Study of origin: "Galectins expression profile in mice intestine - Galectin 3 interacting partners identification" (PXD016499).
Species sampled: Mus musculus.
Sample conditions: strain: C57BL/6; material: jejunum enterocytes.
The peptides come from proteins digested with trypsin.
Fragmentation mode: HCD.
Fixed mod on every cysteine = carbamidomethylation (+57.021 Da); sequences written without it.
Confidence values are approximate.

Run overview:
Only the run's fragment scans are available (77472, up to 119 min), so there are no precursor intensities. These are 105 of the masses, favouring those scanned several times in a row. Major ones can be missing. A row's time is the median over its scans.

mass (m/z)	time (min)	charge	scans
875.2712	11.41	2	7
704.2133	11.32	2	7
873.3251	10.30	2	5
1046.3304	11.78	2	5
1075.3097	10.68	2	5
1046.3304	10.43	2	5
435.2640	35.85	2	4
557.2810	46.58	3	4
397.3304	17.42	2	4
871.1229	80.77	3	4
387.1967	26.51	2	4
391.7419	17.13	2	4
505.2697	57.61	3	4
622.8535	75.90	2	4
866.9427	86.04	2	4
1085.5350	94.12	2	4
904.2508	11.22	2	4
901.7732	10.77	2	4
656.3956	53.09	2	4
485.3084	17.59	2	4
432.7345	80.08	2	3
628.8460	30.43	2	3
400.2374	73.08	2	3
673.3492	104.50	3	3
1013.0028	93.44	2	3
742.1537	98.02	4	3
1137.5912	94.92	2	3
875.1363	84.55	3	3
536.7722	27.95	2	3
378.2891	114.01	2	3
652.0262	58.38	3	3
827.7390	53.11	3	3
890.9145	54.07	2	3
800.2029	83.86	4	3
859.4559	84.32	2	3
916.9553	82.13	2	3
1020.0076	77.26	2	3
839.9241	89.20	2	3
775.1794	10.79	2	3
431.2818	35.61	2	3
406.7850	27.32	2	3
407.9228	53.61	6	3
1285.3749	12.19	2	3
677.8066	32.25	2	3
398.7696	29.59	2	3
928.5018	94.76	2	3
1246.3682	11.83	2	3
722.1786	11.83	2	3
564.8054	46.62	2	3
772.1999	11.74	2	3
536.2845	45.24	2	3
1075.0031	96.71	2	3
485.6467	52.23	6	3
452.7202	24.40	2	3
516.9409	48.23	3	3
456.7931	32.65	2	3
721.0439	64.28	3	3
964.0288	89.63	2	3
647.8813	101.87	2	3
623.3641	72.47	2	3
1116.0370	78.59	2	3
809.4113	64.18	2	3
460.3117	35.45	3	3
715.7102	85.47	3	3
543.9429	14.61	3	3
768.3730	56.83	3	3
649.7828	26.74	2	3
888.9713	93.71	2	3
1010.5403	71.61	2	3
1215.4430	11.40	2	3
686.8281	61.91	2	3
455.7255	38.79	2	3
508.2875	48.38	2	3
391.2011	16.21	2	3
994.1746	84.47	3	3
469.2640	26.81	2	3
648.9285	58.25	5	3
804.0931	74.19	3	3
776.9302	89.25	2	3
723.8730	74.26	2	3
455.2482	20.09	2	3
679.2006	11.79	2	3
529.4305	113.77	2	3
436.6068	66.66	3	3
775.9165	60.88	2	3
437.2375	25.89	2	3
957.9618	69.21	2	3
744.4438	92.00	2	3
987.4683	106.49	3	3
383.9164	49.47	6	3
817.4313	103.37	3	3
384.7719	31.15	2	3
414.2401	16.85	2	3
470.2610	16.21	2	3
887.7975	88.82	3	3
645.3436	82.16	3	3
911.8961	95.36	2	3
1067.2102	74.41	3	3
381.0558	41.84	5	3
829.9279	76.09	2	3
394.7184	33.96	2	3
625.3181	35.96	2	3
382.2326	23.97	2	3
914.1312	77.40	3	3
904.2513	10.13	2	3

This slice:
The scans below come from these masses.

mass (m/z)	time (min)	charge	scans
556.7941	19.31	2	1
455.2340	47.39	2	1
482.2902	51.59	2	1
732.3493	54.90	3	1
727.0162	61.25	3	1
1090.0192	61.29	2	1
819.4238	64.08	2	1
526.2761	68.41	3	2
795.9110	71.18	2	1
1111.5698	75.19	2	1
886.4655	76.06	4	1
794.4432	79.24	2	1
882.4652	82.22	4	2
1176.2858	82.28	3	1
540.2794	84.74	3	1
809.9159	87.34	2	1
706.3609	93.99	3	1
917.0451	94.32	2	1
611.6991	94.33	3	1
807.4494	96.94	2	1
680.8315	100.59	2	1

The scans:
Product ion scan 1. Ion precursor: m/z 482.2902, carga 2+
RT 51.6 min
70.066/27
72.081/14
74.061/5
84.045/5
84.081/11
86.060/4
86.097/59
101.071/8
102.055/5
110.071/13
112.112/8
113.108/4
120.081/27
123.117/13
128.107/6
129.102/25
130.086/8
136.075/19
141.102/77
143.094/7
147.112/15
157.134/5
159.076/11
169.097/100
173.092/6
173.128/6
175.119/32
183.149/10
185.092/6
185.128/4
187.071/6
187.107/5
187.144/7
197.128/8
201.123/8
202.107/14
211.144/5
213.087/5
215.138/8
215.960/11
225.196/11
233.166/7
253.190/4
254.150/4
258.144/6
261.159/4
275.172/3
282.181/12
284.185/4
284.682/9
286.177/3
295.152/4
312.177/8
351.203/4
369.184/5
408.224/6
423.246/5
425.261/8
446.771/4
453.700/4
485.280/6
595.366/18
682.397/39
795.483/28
What it could be:
* [Delta:H(2)C(2)]-AALSGLLHR [likely]
Ions assigned: y1 (175.119), y2 (312.177), y3 (425.261), y5 (595.366), y6 (682.397), y7 (795.483), b2 (169.097), b3 (282.181), y2-NH3 (295.152), b4-H2O (351.203), b5-H2O (408.224), a1 (70.066), a2 (141.102), int AL-CO (157.134), int LS-CO (173.128), int AL (185.128), int LS (201.123), int LSG (258.144), imm L/I (86.097), imm H (110.071)

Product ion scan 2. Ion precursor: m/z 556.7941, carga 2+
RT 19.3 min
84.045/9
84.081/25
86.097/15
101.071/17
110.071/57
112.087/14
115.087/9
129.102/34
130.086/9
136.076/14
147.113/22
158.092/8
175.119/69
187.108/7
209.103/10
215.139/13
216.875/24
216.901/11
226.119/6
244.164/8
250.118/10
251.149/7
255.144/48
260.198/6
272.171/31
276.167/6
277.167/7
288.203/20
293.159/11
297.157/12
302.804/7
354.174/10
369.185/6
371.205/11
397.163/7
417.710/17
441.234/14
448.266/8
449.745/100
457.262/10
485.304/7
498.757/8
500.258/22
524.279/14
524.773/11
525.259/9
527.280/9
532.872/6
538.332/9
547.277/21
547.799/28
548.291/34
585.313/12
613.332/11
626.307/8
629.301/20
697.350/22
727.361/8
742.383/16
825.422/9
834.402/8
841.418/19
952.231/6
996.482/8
What it could be:
* VDRIENNPR [confident]
Ions assigned: y1 (175.119), y2 (272.171), y4 (500.258), y5 (629.301), y6 (742.383), y7^2 (449.745), b3 (371.205), b5 (613.332), b7 (841.418), y1-NH3 (158.092), y2-NH3 (255.144), y3-NH3 (369.185), y7-NH3^2 (441.234), y8-NH3 (996.482), b3-NH3 (354.174), a2 (187.108), imm E-H2O (84.045), imm L/I (86.097), imm R-NH3 (112.087)

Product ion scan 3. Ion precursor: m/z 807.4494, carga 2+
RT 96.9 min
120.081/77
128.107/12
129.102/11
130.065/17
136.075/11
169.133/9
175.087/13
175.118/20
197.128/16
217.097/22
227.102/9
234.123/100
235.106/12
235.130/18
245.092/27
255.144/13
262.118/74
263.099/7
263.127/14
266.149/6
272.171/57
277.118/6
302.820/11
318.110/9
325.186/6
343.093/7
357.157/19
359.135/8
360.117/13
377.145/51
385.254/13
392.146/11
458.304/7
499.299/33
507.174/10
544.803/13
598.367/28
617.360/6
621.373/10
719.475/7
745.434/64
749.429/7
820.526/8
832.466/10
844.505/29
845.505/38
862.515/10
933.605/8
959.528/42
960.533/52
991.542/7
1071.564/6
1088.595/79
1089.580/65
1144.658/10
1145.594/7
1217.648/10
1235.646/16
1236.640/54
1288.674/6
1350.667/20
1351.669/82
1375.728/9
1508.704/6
What it could be: not identified

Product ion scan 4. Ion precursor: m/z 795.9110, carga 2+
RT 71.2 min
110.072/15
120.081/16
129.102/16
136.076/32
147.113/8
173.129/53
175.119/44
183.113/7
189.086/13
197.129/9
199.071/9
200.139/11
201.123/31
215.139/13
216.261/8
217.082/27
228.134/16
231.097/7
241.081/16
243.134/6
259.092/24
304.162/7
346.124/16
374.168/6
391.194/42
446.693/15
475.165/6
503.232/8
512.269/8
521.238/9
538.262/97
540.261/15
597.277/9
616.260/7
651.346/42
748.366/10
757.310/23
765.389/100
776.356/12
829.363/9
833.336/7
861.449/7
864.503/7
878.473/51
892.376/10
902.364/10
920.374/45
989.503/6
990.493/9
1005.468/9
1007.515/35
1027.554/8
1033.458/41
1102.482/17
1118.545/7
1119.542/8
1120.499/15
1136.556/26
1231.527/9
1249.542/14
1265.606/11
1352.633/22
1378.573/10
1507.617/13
What it could be:
* ELSSFYFSIVKDR [probable]
Ions assigned: y1 (175.119), y7 (864.503), y8 (1027.554), b2 (243.134), b11^2 (651.346), a2 (215.139), imm F (120.081), imm Y (136.076)
Likely also present: TVMAHGCYLSEEELNIFSER, charge 3, m/z 795.70; its peaks: b2 (201.123), y2 (304.162), y3 (391.194), y4 (538.262), b5 (540.261), b6 (597.277), b7 (757.310), y6 (765.389), y7 (878.473), b8 (920.374), y8 (1007.515), b9 (1033.458), b10 (1120.499), y9 (1136.556), b11 (1249.542), y10 (1265.606), y11 (1352.633), b12 (1378.573), b13 (1507.617)

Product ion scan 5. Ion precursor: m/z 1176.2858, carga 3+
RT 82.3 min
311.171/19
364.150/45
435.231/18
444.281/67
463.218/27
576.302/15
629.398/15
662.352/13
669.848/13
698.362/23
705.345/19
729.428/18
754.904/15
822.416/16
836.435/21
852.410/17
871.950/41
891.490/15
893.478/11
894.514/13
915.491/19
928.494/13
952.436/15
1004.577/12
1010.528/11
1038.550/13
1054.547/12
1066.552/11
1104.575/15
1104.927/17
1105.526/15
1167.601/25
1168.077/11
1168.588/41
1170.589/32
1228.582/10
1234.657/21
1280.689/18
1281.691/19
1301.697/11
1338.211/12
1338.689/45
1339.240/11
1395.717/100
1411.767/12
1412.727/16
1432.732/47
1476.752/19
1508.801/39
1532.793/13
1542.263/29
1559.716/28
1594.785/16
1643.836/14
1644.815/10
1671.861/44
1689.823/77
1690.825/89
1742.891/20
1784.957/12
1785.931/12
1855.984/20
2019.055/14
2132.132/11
What it could be:
* TDFVLEFPRPVMPNVIYIGGINCHQGKPLSK [confident]
Ions assigned: y4 (444.281), y6 (629.398), y8 (894.514), y9 (1054.547), y10 (1168.588), y12 (1338.689), y12^2 (669.848), y13 (1395.717), y13^2 (698.362), y14 (1508.801), y14^2 (754.904), y15 (1671.861), y15^2 (836.435), y16 (1784.957), y24^2 (1338.211), y25^2 (1411.767), b3 (364.150), b4 (463.218), b5 (576.302), b6 (705.345), b7 (852.410), b11 (1301.697), b12 (1432.732), b14 (1643.836), b14^2 (822.416), b15 (1742.891), b15^2 (871.950), b16 (1855.984), b16^2 (928.494), b17 (2019.055), b18 (2132.132), y20-H2O^2 (1104.575), y23-H2O^2 (1280.689), int PNV (311.171)

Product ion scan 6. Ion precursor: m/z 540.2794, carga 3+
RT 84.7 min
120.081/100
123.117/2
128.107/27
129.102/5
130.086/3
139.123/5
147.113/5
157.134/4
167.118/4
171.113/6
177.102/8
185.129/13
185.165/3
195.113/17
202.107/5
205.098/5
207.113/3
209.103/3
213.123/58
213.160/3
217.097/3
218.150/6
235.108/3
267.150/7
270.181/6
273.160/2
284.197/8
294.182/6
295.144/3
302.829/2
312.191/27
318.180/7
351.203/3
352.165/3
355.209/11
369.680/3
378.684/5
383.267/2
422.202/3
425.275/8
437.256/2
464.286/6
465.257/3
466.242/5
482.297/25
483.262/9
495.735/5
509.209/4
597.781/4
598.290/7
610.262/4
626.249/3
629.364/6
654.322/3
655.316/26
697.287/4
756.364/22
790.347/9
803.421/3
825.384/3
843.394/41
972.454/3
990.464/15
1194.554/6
What it could be:
* [Acetyl]-LGVLGFFSTGDQHAK [probable]
Ions assigned: y1 (147.113), y2 (218.150), y3 (355.209), y4 (483.262), y5 (598.290), y6 (655.316), y7 (756.364), y7^2 (378.684), y8 (843.394), y8^2 (422.202), y9 (990.464), y9^2 (495.735), y11 (1194.554), y11^2 (597.781), y12^2 (654.322), b2 (213.123), b3 (312.191), b4 (425.275), b5 (482.297), b6 (629.364), y1-H2O (129.102), y1-NH3 (130.086), y4-H2O (465.257), y4-NH3 (466.242), y7-H2O^2 (369.680), y8-H2O (825.384), y9-H2O (972.454), b2-H2O (195.113), b3-H2O (294.182), b5-H2O (464.286), a1 (128.107), a2 (185.129), a3 (284.197), int LG (171.113), int GF-CO (177.102), int VL-CO (185.165), int GF (205.098), int FS-CO (207.113), int HA (209.103), int VL (213.160), int FS-H2O (217.097), int FS (235.108), int FF-CO (267.150), int GVL (270.181), int FF (295.144), int LGF (318.180), int GFF (352.165), imm F (120.081)

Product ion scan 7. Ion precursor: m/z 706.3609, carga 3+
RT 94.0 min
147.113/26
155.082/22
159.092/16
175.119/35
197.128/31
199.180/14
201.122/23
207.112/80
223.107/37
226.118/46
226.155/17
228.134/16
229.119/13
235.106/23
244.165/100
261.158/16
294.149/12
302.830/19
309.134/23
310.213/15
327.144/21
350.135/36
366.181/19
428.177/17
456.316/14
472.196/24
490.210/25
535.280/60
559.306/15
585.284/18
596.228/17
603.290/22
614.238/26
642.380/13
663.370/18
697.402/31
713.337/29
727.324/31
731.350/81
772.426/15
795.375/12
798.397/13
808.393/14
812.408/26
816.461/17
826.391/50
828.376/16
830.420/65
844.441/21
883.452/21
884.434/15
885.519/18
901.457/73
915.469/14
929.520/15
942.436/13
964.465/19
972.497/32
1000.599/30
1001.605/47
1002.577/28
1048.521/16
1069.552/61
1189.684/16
What it could be:
* [Acetyl]-FHYLQVAFPGASDADLVPK [probable]
Ions assigned: y1 (147.113), y2 (244.165), y4 (456.316), y6 (642.380), y8 (844.441), y9 (915.469), y10 (972.497), y11 (1069.552), y11^2 (535.280), b2 (327.144), b3 (490.210), b4 (603.290), b5 (731.350), b5^2 (366.181), b6 (830.420), b7 (901.457), b8 (1048.521), y2-H2O (226.155), b2-H2O (309.134), b3-H2O (472.196), b4-H2O (585.284), b5-H2O (713.337), b6-H2O (812.408), b7-H2O (883.452), b7-NH3 (884.434), int PG (155.082), int VP (197.128), int DL-CO (201.122), int PGA (226.118), int QV (228.134), int DL (229.119), int LVP (310.213), int PGASD (428.177)

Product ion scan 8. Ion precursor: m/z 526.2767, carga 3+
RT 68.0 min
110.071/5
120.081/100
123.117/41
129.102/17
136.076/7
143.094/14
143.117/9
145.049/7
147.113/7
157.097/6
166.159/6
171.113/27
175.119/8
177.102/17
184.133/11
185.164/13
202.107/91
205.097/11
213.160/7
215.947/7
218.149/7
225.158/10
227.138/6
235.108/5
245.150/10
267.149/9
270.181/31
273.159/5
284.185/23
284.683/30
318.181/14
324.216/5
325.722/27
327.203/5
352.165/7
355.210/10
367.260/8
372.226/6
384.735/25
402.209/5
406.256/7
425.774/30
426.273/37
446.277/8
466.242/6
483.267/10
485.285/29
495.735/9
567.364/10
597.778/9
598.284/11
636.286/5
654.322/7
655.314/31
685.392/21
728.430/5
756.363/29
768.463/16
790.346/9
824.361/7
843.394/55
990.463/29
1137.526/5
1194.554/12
Compared with scan 6, the neutral mass is about 42.01 Da lighter. The peaks in common include scan 6's y6, y7, y8, y9, y9^2, y11, y11^2 and y12^2. Moved by the same mass: scan 6's b2 to 171.113, b3 to 270.181.
What it could be:
* LGVLGFFSTGDQHAK [confident]
Ions assigned: y1 (147.113), y2 (218.149), y3 (355.210), y4 (483.267), y6 (655.314), y7 (756.363), y8 (843.394), y9 (990.463), y9^2 (495.735), y10 (1137.526), y11 (1194.554), y11^2 (597.778), y12^2 (654.322), b2 (171.113), b3 (270.181), y1-H2O (129.102), y4-NH3 (466.242), a2 (143.117), int LGF (318.181), int GVLG (327.203), int GFF (352.165), imm H (110.071), imm F (120.081), y11^2+i (598.284)

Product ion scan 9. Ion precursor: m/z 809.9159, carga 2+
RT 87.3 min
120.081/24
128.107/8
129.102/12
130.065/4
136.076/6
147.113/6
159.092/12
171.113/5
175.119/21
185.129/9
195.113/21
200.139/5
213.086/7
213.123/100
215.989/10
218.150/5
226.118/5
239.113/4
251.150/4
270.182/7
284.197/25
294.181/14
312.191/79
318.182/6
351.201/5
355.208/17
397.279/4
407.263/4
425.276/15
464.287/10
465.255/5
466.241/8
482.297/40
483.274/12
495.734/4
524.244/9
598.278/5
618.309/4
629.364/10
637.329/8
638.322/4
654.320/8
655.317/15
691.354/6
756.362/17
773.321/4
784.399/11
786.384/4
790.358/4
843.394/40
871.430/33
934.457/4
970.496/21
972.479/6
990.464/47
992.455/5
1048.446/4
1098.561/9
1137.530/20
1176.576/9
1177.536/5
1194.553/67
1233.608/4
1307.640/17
The same neutral mass as scan 6, at another charge, but 3 min later. Shared peaks include that scan's y3, y6, y7, y8, y9, y9^2, y11 and y12^2.
What it could be:
* [Acetyl]-LGVLGFFSTGDQHAK [probable]
Ions assigned: y1 (147.113), y2 (218.150), y3 (355.208), y6 (655.317), y7 (756.362), y8 (843.394), y9 (990.464), y9^2 (495.734), y10 (1137.530), y11 (1194.553), y12 (1307.640), y12^2 (654.320), b2 (213.123), b3 (312.191), b4 (425.276), b5 (482.297), b6 (629.364), y1-H2O (129.102), y2-H2O (200.139), y4-H2O (465.255), y4-NH3 (466.241), y11-NH3 (1177.536), b2-H2O (195.113), b3-H2O (294.181), b4-H2O (407.263), b5-H2O (464.287), a1 (128.107), a2 (185.129), a3 (284.197), a4 (397.279), int LG (171.113), int GVL (270.182), int LGF (318.182), imm F (120.081)

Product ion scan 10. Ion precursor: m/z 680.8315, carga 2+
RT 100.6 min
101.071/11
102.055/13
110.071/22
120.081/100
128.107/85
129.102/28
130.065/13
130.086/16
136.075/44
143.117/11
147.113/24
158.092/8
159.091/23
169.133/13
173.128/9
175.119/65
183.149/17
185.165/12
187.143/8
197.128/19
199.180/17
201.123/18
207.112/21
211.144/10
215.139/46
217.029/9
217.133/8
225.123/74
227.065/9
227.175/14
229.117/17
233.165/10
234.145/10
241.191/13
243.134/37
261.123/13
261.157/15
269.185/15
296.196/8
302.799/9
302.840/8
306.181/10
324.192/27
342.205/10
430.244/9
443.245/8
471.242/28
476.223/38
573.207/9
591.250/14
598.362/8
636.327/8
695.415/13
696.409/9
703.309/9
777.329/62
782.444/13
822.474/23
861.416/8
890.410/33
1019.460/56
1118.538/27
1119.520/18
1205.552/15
What it could be:
* [Acetyl]-LSVEIWDWDR [probable]
Ions assigned: y1 (175.119), y3 (476.223), y4 (591.250), y5 (777.329), y6 (890.410), y7 (1019.460), y8 (1118.538), y9 (1205.552), b2 (243.134), b3 (342.205), b4 (471.242), y1-NH3 (158.092), b2-H2O (225.123), b3-H2O (324.192), a1 (128.107), a2 (215.139), int VE-CO (201.123), int VE (229.117), imm E (102.055), imm W (159.091)

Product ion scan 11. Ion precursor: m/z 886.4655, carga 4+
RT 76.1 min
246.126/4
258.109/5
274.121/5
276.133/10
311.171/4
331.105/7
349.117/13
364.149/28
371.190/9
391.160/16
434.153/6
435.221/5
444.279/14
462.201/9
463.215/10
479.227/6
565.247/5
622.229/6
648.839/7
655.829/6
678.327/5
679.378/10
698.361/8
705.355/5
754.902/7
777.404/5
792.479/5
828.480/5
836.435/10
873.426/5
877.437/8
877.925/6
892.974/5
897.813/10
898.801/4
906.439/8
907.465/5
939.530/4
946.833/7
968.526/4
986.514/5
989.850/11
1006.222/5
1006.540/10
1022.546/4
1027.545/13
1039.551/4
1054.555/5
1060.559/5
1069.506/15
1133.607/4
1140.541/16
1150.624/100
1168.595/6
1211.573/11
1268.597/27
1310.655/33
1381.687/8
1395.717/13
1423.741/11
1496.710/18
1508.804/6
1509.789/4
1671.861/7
Compared with scan 5, this peptide measures about 16.00 Da heavier. The peaks in common include scan 5's y9, y10, y13, y13^2, y14, y14^2, y15 and y15^2.
What it could be:
* TDFVLEFPRPVM[Oxidation]PNVIYIGGINCHQGKPLSK [probable]
Ions assigned: y4 (444.279), y9 (1054.555), y10 (1168.595), y13 (1395.717), y13^2 (698.361), y14 (1508.804), y14^2 (754.902), y15 (1671.861), y15^2 (836.435), y16^2 (892.974), y24^3 (897.813), y25^3 (946.833), y26^3 (989.850), y27^3 (1027.545), y28^3 (1060.559), b3 (364.149), b4 (463.215), b6 (705.355), y19-NH3^2 (1039.551), a4 (435.221), int PNV (311.171)

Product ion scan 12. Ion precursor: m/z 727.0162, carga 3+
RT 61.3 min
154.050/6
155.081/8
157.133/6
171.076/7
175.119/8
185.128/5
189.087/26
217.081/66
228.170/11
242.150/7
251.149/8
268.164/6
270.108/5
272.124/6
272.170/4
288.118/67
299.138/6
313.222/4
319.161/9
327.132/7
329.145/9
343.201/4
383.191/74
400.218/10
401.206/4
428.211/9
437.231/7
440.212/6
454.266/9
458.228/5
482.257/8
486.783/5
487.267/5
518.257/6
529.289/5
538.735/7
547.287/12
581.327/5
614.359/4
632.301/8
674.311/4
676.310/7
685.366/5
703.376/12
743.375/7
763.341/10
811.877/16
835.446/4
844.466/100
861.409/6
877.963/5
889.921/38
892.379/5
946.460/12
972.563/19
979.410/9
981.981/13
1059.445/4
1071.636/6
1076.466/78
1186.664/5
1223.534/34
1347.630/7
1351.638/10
What it could be:
* SEALGVGDVKFPSEMNAQGDK [confident]
Ions assigned: y3 (319.161), y5 (518.257), y6 (632.301), y7 (763.341), y8 (892.379), y9 (979.410), y10 (1076.466), y10^2 (538.735), y11 (1223.534), y12 (1351.638), y12^2 (676.310), y15^2 (811.877), y16^2 (861.409), y17^2 (889.921), y18^2 (946.460), y19^2 (981.981), b2 (217.081), b3 (288.118), b4 (401.206), b5 (458.228), y10-NH3 (1059.445), b3-H2O (270.108), b4-H2O (383.191), b5-H2O (440.212), a2 (189.087), int AL-CO (157.133), int AL (185.128), int VK (228.170), int ALG (242.150), int VGD (272.124), int GVGD (329.145), int GDVK (400.218)

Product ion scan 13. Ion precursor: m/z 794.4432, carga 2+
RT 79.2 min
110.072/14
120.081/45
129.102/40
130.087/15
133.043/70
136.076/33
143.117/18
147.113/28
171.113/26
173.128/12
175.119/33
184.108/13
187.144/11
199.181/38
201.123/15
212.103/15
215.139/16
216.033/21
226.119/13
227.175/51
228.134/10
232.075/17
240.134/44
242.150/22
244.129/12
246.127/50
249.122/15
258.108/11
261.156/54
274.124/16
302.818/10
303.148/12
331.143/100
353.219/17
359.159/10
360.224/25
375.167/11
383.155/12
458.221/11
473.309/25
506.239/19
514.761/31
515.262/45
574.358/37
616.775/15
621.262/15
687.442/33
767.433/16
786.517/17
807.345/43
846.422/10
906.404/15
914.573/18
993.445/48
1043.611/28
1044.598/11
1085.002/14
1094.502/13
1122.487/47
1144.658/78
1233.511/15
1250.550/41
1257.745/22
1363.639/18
What it could be:
* VACITEQVLTLVNK [confident]
Ions assigned: y1 (147.113), y2 (261.156), y3 (360.224), y4 (473.309), y5 (574.358), y6 (687.442), y7 (786.517), y8 (914.573), y9 (1043.611), y10 (1144.658), y11 (1257.745), b2 (171.113), b3 (331.143), y1-H2O (129.102), y1-NH3 (130.087), y2-NH3 (244.129), a2 (143.117), a3 (303.148), int TEQ (359.159), imm C(cam) (133.043)
Likely also present: LLIQESVWDEAMR, charge 2, m/z 795.40; its peaks: y1 (175.119), b2 (227.175), y4 (506.239), y6 (807.345), y8 (993.445), y9 (1122.487), y10 (1250.550), y11 (1363.639)

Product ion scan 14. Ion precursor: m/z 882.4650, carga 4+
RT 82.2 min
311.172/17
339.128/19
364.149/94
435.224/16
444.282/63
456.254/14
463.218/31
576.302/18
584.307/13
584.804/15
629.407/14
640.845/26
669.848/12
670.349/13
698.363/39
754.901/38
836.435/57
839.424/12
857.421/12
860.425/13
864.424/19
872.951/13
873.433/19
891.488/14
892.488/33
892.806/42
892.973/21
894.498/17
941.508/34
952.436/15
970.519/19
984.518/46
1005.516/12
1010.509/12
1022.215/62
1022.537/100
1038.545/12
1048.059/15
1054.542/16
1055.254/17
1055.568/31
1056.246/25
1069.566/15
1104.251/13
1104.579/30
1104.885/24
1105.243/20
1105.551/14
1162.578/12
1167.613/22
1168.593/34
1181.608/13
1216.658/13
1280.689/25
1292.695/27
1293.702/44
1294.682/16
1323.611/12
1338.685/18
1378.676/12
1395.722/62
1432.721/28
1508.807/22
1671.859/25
The same neutral mass as scan 5, at another charge and at about the same time. Shared peaks include scan 5's y12, y12^2, y13, y13^2, y14, y14^2, y15 and y15^2.
What it could be:
* TDFVLEFPRPVMPNVIYIGGINCHQGKPLSK [confident]
Ions assigned: y4 (444.282), y6 (629.407), y8 (894.498), y9 (1054.542), y10 (1168.593), y10^2 (584.804), y12 (1338.685), y12^2 (669.848), y13 (1395.722), y13^2 (698.363), y14 (1508.807), y14^2 (754.901), y15 (1671.859), y15^2 (836.435), y16^2 (892.973), y19^2 (1048.059), y24^3 (892.488), y25^3 (941.508), y26^3 (984.518), y27^3 (1022.215), y28^3 (1055.254), y29^3 (1104.251), b3 (364.149), b4 (463.218), b5 (576.302), b9 (1105.551), b12 (1432.721), y13-NH3 (1378.676), y20-H2O^2 (1104.579), y23-H2O^2 (1280.689), a4 (435.224), int PNV (311.172), y12^2+i (670.349)

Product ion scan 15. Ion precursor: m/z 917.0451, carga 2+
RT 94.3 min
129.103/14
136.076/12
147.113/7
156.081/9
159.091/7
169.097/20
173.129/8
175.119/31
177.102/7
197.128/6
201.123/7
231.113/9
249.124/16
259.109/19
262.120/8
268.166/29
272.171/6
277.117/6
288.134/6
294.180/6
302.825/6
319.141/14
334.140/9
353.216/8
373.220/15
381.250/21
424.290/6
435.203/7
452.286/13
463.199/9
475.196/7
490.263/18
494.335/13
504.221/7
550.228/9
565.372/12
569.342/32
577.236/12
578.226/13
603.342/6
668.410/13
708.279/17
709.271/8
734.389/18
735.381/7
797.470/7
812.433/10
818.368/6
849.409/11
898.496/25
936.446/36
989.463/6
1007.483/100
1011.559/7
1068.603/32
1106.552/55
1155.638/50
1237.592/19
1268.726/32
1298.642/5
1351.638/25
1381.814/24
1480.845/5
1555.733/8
What it could be:
* LAPAVLLSGLTEVPVPTR [confident]
Ions assigned: y1 (175.119), y3 (373.220), y5 (569.342), y6 (668.410), y8 (898.496), y10 (1068.603), y11 (1155.638), y12 (1268.726), y13 (1381.814), b4 (353.216), b5 (452.286), b6 (565.372), a5 (424.290), int PAV (268.166), int PVP (294.180), int PAVL (381.250), int PAVLL (494.335)
Likely also present: EFGFNMVASDMISLDR, charge 2, m/z 916.42; its peaks: b2 (277.117), b3 (334.140), y4 (490.263), y6 (734.389), y7 (849.409), y8 (936.446), y9 (1007.483), y10 (1106.552), y11 (1237.592), y12 (1351.638), y14 (1555.733)

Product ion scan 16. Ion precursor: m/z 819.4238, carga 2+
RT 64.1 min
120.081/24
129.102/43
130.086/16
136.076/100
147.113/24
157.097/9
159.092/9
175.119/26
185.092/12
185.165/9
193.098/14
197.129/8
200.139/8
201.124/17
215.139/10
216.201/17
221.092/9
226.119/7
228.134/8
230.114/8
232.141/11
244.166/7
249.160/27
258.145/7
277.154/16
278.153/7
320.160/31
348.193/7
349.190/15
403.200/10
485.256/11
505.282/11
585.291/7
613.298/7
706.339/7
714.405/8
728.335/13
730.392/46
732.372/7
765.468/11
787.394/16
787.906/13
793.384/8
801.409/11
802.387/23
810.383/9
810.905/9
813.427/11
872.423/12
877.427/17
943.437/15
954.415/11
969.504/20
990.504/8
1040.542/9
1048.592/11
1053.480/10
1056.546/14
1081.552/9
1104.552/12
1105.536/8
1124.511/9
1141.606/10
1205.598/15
What it could be:
* GVYLTNIM[Oxidation]PQGVAMK [confident]
Ions assigned: y1 (147.113), y2 (278.153), y3 (349.190), y5 (505.282), y7 (730.392), y8 (877.427), y9 (990.504), y10 (1104.552), y11 (1205.598), b2 (157.097), b3 (320.160), y1-NH3 (130.086), y8-CH4SO (813.427), y11-CH4SO (1141.606), y13-H2O^2 (732.372), a2 (129.102), p-NH3^2 (810.905), int GVA (228.134), imm Y (136.076)

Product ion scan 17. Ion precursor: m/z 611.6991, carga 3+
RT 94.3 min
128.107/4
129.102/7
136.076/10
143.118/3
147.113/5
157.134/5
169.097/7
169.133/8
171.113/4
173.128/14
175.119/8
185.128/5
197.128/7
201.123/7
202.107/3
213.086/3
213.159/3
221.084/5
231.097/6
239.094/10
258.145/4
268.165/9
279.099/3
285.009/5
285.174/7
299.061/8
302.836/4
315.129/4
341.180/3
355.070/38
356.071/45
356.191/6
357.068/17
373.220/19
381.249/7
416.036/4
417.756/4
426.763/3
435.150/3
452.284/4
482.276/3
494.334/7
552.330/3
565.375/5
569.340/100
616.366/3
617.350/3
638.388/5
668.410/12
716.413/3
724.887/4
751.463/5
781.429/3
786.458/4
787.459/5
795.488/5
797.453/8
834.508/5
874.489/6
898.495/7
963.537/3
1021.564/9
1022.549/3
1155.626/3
Same neutral mass as scan 15, at another charge and at about the same time. Shared peaks include scan 15's b5, b6, y1, y3, y5, y6, y8 and y11.
What it could be:
* LAPAVLLSGLTEVPVPTR [confident]
Ions assigned: y1 (175.119), y3 (373.220), y5 (569.340), y5^2 (285.174), y6 (668.410), y7 (797.453), y8 (898.495), y11 (1155.626), b2 (185.128), b5 (452.284), b6 (565.375), y3-NH3 (356.191), a2 (157.134), int LSG (258.145), int PAV (268.165), int PAVL (381.249), int PAVLL (494.334)

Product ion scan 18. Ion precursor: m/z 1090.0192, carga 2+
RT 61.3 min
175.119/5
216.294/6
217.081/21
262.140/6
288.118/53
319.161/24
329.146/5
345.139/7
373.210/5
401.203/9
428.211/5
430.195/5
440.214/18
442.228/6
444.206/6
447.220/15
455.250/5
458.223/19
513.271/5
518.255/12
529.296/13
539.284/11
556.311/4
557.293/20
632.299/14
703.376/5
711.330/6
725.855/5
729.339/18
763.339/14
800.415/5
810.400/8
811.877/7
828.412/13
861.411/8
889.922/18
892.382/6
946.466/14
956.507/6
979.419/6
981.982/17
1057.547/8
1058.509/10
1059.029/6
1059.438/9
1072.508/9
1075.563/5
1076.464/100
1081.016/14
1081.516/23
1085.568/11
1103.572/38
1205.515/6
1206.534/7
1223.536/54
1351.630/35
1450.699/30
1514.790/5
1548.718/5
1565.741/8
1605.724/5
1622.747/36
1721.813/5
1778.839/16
The same neutral mass as scan 12, at another charge and at about the same time. Shared peaks include that scan's y10, y11, y12, y15^2, y16^2, y17^2, y18^2 and y19^2.
What it could be:
* SEALGVGDVKFPSEMNAQGDK [confident]
Ions assigned: y2 (262.140), y3 (319.161), y4 (447.220), y5 (518.255), y6 (632.299), y7 (763.339), y8 (892.382), y9 (979.419), y10 (1076.464), y11 (1223.536), y12 (1351.630), y13 (1450.699), y13^2 (725.855), y15 (1622.747), y15^2 (811.877), y16 (1721.813), y16^2 (861.411), y17 (1778.839), y17^2 (889.922), y18^2 (946.466), y19^2 (981.982), b2 (217.081), b3 (288.118), b4 (401.203), b5 (458.223), b6 (557.293), b8 (729.339), b9 (828.412), b10 (956.507), b11 (1103.572), y4-NH3 (430.195), y10-NH3 (1059.438), y11-H2O (1205.515), y15-NH3 (1605.724), b5-H2O (440.214), b6-H2O (539.284), b8-H2O (711.330), b9-H2O (810.400), b11-H2O (1085.568), a4 (373.210), a6 (529.296), a9 (800.415), p-H2O^2 (1081.016), p-NH3^2 (1081.516), int GVGD (329.146)

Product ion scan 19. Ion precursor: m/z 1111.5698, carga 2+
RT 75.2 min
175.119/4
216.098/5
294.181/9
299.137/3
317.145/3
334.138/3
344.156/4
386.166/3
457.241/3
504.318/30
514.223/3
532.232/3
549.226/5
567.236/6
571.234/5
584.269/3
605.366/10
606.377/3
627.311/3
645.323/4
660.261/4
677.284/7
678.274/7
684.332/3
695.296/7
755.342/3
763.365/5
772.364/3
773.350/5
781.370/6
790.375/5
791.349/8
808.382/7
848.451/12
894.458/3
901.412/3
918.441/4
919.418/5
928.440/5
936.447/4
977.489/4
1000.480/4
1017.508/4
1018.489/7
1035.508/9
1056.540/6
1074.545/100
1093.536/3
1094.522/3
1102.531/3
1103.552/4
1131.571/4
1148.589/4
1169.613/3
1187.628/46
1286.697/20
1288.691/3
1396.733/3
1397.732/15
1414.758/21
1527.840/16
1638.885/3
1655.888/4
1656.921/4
What it could be:
* YSTNTQIQVLPEGGETPIFK [confident]
Ions assigned: y2 (294.181), y4 (504.318), y5 (605.366), y8 (848.451), y9 (977.489), y10 (1074.545), y11 (1187.628), y12 (1286.697), y13 (1414.758), y14 (1527.840), y15 (1655.888), b5 (567.236), b6 (695.296), b7 (808.382), b8 (936.447), b9 (1035.508), b10 (1148.589), y10-H2O (1056.540), y11-H2O (1169.613), y13-H2O (1396.733), y13-NH3 (1397.732), y15-NH3 (1638.885), b3-H2O (334.138), b5-H2O (549.226), b6-H2O (677.284), b6-NH3 (678.274), b7-H2O (790.375), b7-NH3 (791.349), b8-NH3 (919.418), b9-NH3 (1018.489), b10-NH3 (1131.571), int TN (216.098), int TNT-H2O (299.137), int TNT (317.145), int NTQ (344.156), int NTQI (457.241), int PEGGET (571.234)

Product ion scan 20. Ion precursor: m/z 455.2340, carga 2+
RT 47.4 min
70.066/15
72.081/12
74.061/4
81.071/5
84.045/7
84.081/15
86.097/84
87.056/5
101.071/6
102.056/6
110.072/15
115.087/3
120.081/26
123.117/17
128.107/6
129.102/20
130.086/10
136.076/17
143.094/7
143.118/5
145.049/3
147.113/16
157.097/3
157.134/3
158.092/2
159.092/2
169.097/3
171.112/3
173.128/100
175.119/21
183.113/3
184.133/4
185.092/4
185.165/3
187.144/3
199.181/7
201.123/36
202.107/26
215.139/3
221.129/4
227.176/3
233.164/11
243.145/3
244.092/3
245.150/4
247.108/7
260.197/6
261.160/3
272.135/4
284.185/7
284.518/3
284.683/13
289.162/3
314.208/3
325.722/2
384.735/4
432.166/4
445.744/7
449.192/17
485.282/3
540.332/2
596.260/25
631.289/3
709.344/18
What it could be:
* SLLFCNR [confident]
Ions assigned: y1 (175.119), y2 (289.162), y3 (449.192), y4 (596.260), y5 (709.344), b2 (201.123), b3 (314.208), y1-NH3 (158.092), y2-NH3 (272.135), y3-NH3 (432.166), b2-H2O (183.113), a2 (173.128), int LL-CO (199.181), int LL (227.176), int LF-CO (233.164), int LF (261.160), imm L/I (86.097), imm N (87.056), imm F (120.081)

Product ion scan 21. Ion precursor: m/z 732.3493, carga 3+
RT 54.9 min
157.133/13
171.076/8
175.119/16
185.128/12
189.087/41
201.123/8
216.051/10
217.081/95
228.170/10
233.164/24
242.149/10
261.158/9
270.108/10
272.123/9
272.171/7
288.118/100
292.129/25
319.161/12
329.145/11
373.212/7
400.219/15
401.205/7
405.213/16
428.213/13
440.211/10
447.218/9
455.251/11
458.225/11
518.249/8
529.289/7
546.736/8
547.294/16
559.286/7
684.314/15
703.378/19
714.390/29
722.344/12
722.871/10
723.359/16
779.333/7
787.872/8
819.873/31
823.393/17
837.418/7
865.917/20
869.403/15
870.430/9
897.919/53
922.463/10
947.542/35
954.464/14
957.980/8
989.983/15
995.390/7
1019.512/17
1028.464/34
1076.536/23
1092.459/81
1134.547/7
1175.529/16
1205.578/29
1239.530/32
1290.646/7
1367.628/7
Against scan 12, this peptide measures about 16.00 Da heavier. Shared peaks include scan 12's b2, b3, b4, b5, y3 and y5. Shifted by that mass, divided by the ion's charge: scan 12's y7 to 779.333, y10 to 1092.459, y10^2 to 546.736, y11 to 1239.530, y12 to 1367.628.
What it could be:
* SEALGVGDVKFPSEM[Oxidation]NAQGDK [confident]
Ions assigned: y3 (319.161), y4 (447.218), y5 (518.249), y7 (779.333), y10 (1092.459), y10^2 (546.736), y11 (1239.530), y12 (1367.628), y12^2 (684.314), y15^2 (819.873), y16^2 (869.403), y17^2 (897.919), y18^2 (954.464), y19^2 (989.983), b2 (217.081), b3 (288.118), b4 (401.205), b5 (458.225), y10-CH4SO (1028.464), y11-CH4SO (1175.529), y15-CH4SO^2 (787.872), y18-CH4SO^2 (922.463), y19-CH4SO^2 (957.980), b3-H2O (270.108), b5-H2O (440.211), b17-H2O^2 (865.917), a2 (189.087), int AL-CO (157.133), int AL (185.128), int VK (228.170), int ALG (242.149), int VGD (272.123), int GVGD (329.145), int GDVK (400.219)

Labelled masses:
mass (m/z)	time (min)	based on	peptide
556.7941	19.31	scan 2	VDRIENNPR
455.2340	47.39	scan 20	SLLFCNR
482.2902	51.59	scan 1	[Delta:H(2)C(2)]-AALSGLLHR (uncertain)
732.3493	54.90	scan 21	SEALGVGDVKFPSEM[Oxidation]NAQGDK
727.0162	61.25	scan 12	SEALGVGDVKFPSEMNAQGDK
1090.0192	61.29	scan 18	SEALGVGDVKFPSEMNAQGDK
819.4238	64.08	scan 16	GVYLTNIM[Oxidation]PQGVAMK
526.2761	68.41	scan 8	LGVLGFFSTGDQHAK
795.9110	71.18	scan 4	ELSSFYFSIVKDR
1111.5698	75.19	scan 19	YSTNTQIQVLPEGGETPIFK
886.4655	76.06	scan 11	TDFVLEFPRPVM[Oxidation]PNVIYIGGINCHQGKPLSK
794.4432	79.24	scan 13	VACITEQVLTLVNK
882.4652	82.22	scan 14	TDFVLEFPRPVMPNVIYIGGINCHQGKPLSK
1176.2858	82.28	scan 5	TDFVLEFPRPVMPNVIYIGGINCHQGKPLSK
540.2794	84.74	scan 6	[Acetyl]-LGVLGFFSTGDQHAK
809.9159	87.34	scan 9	[Acetyl]-LGVLGFFSTGDQHAK
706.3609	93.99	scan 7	[Acetyl]-FHYLQVAFPGASDADLVPK
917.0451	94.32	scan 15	LAPAVLLSGLTEVPVPTR
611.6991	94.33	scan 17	LAPAVLLSGLTEVPVPTR
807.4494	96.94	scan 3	unknown
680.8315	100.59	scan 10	[Acetyl]-LSVEIWDWDR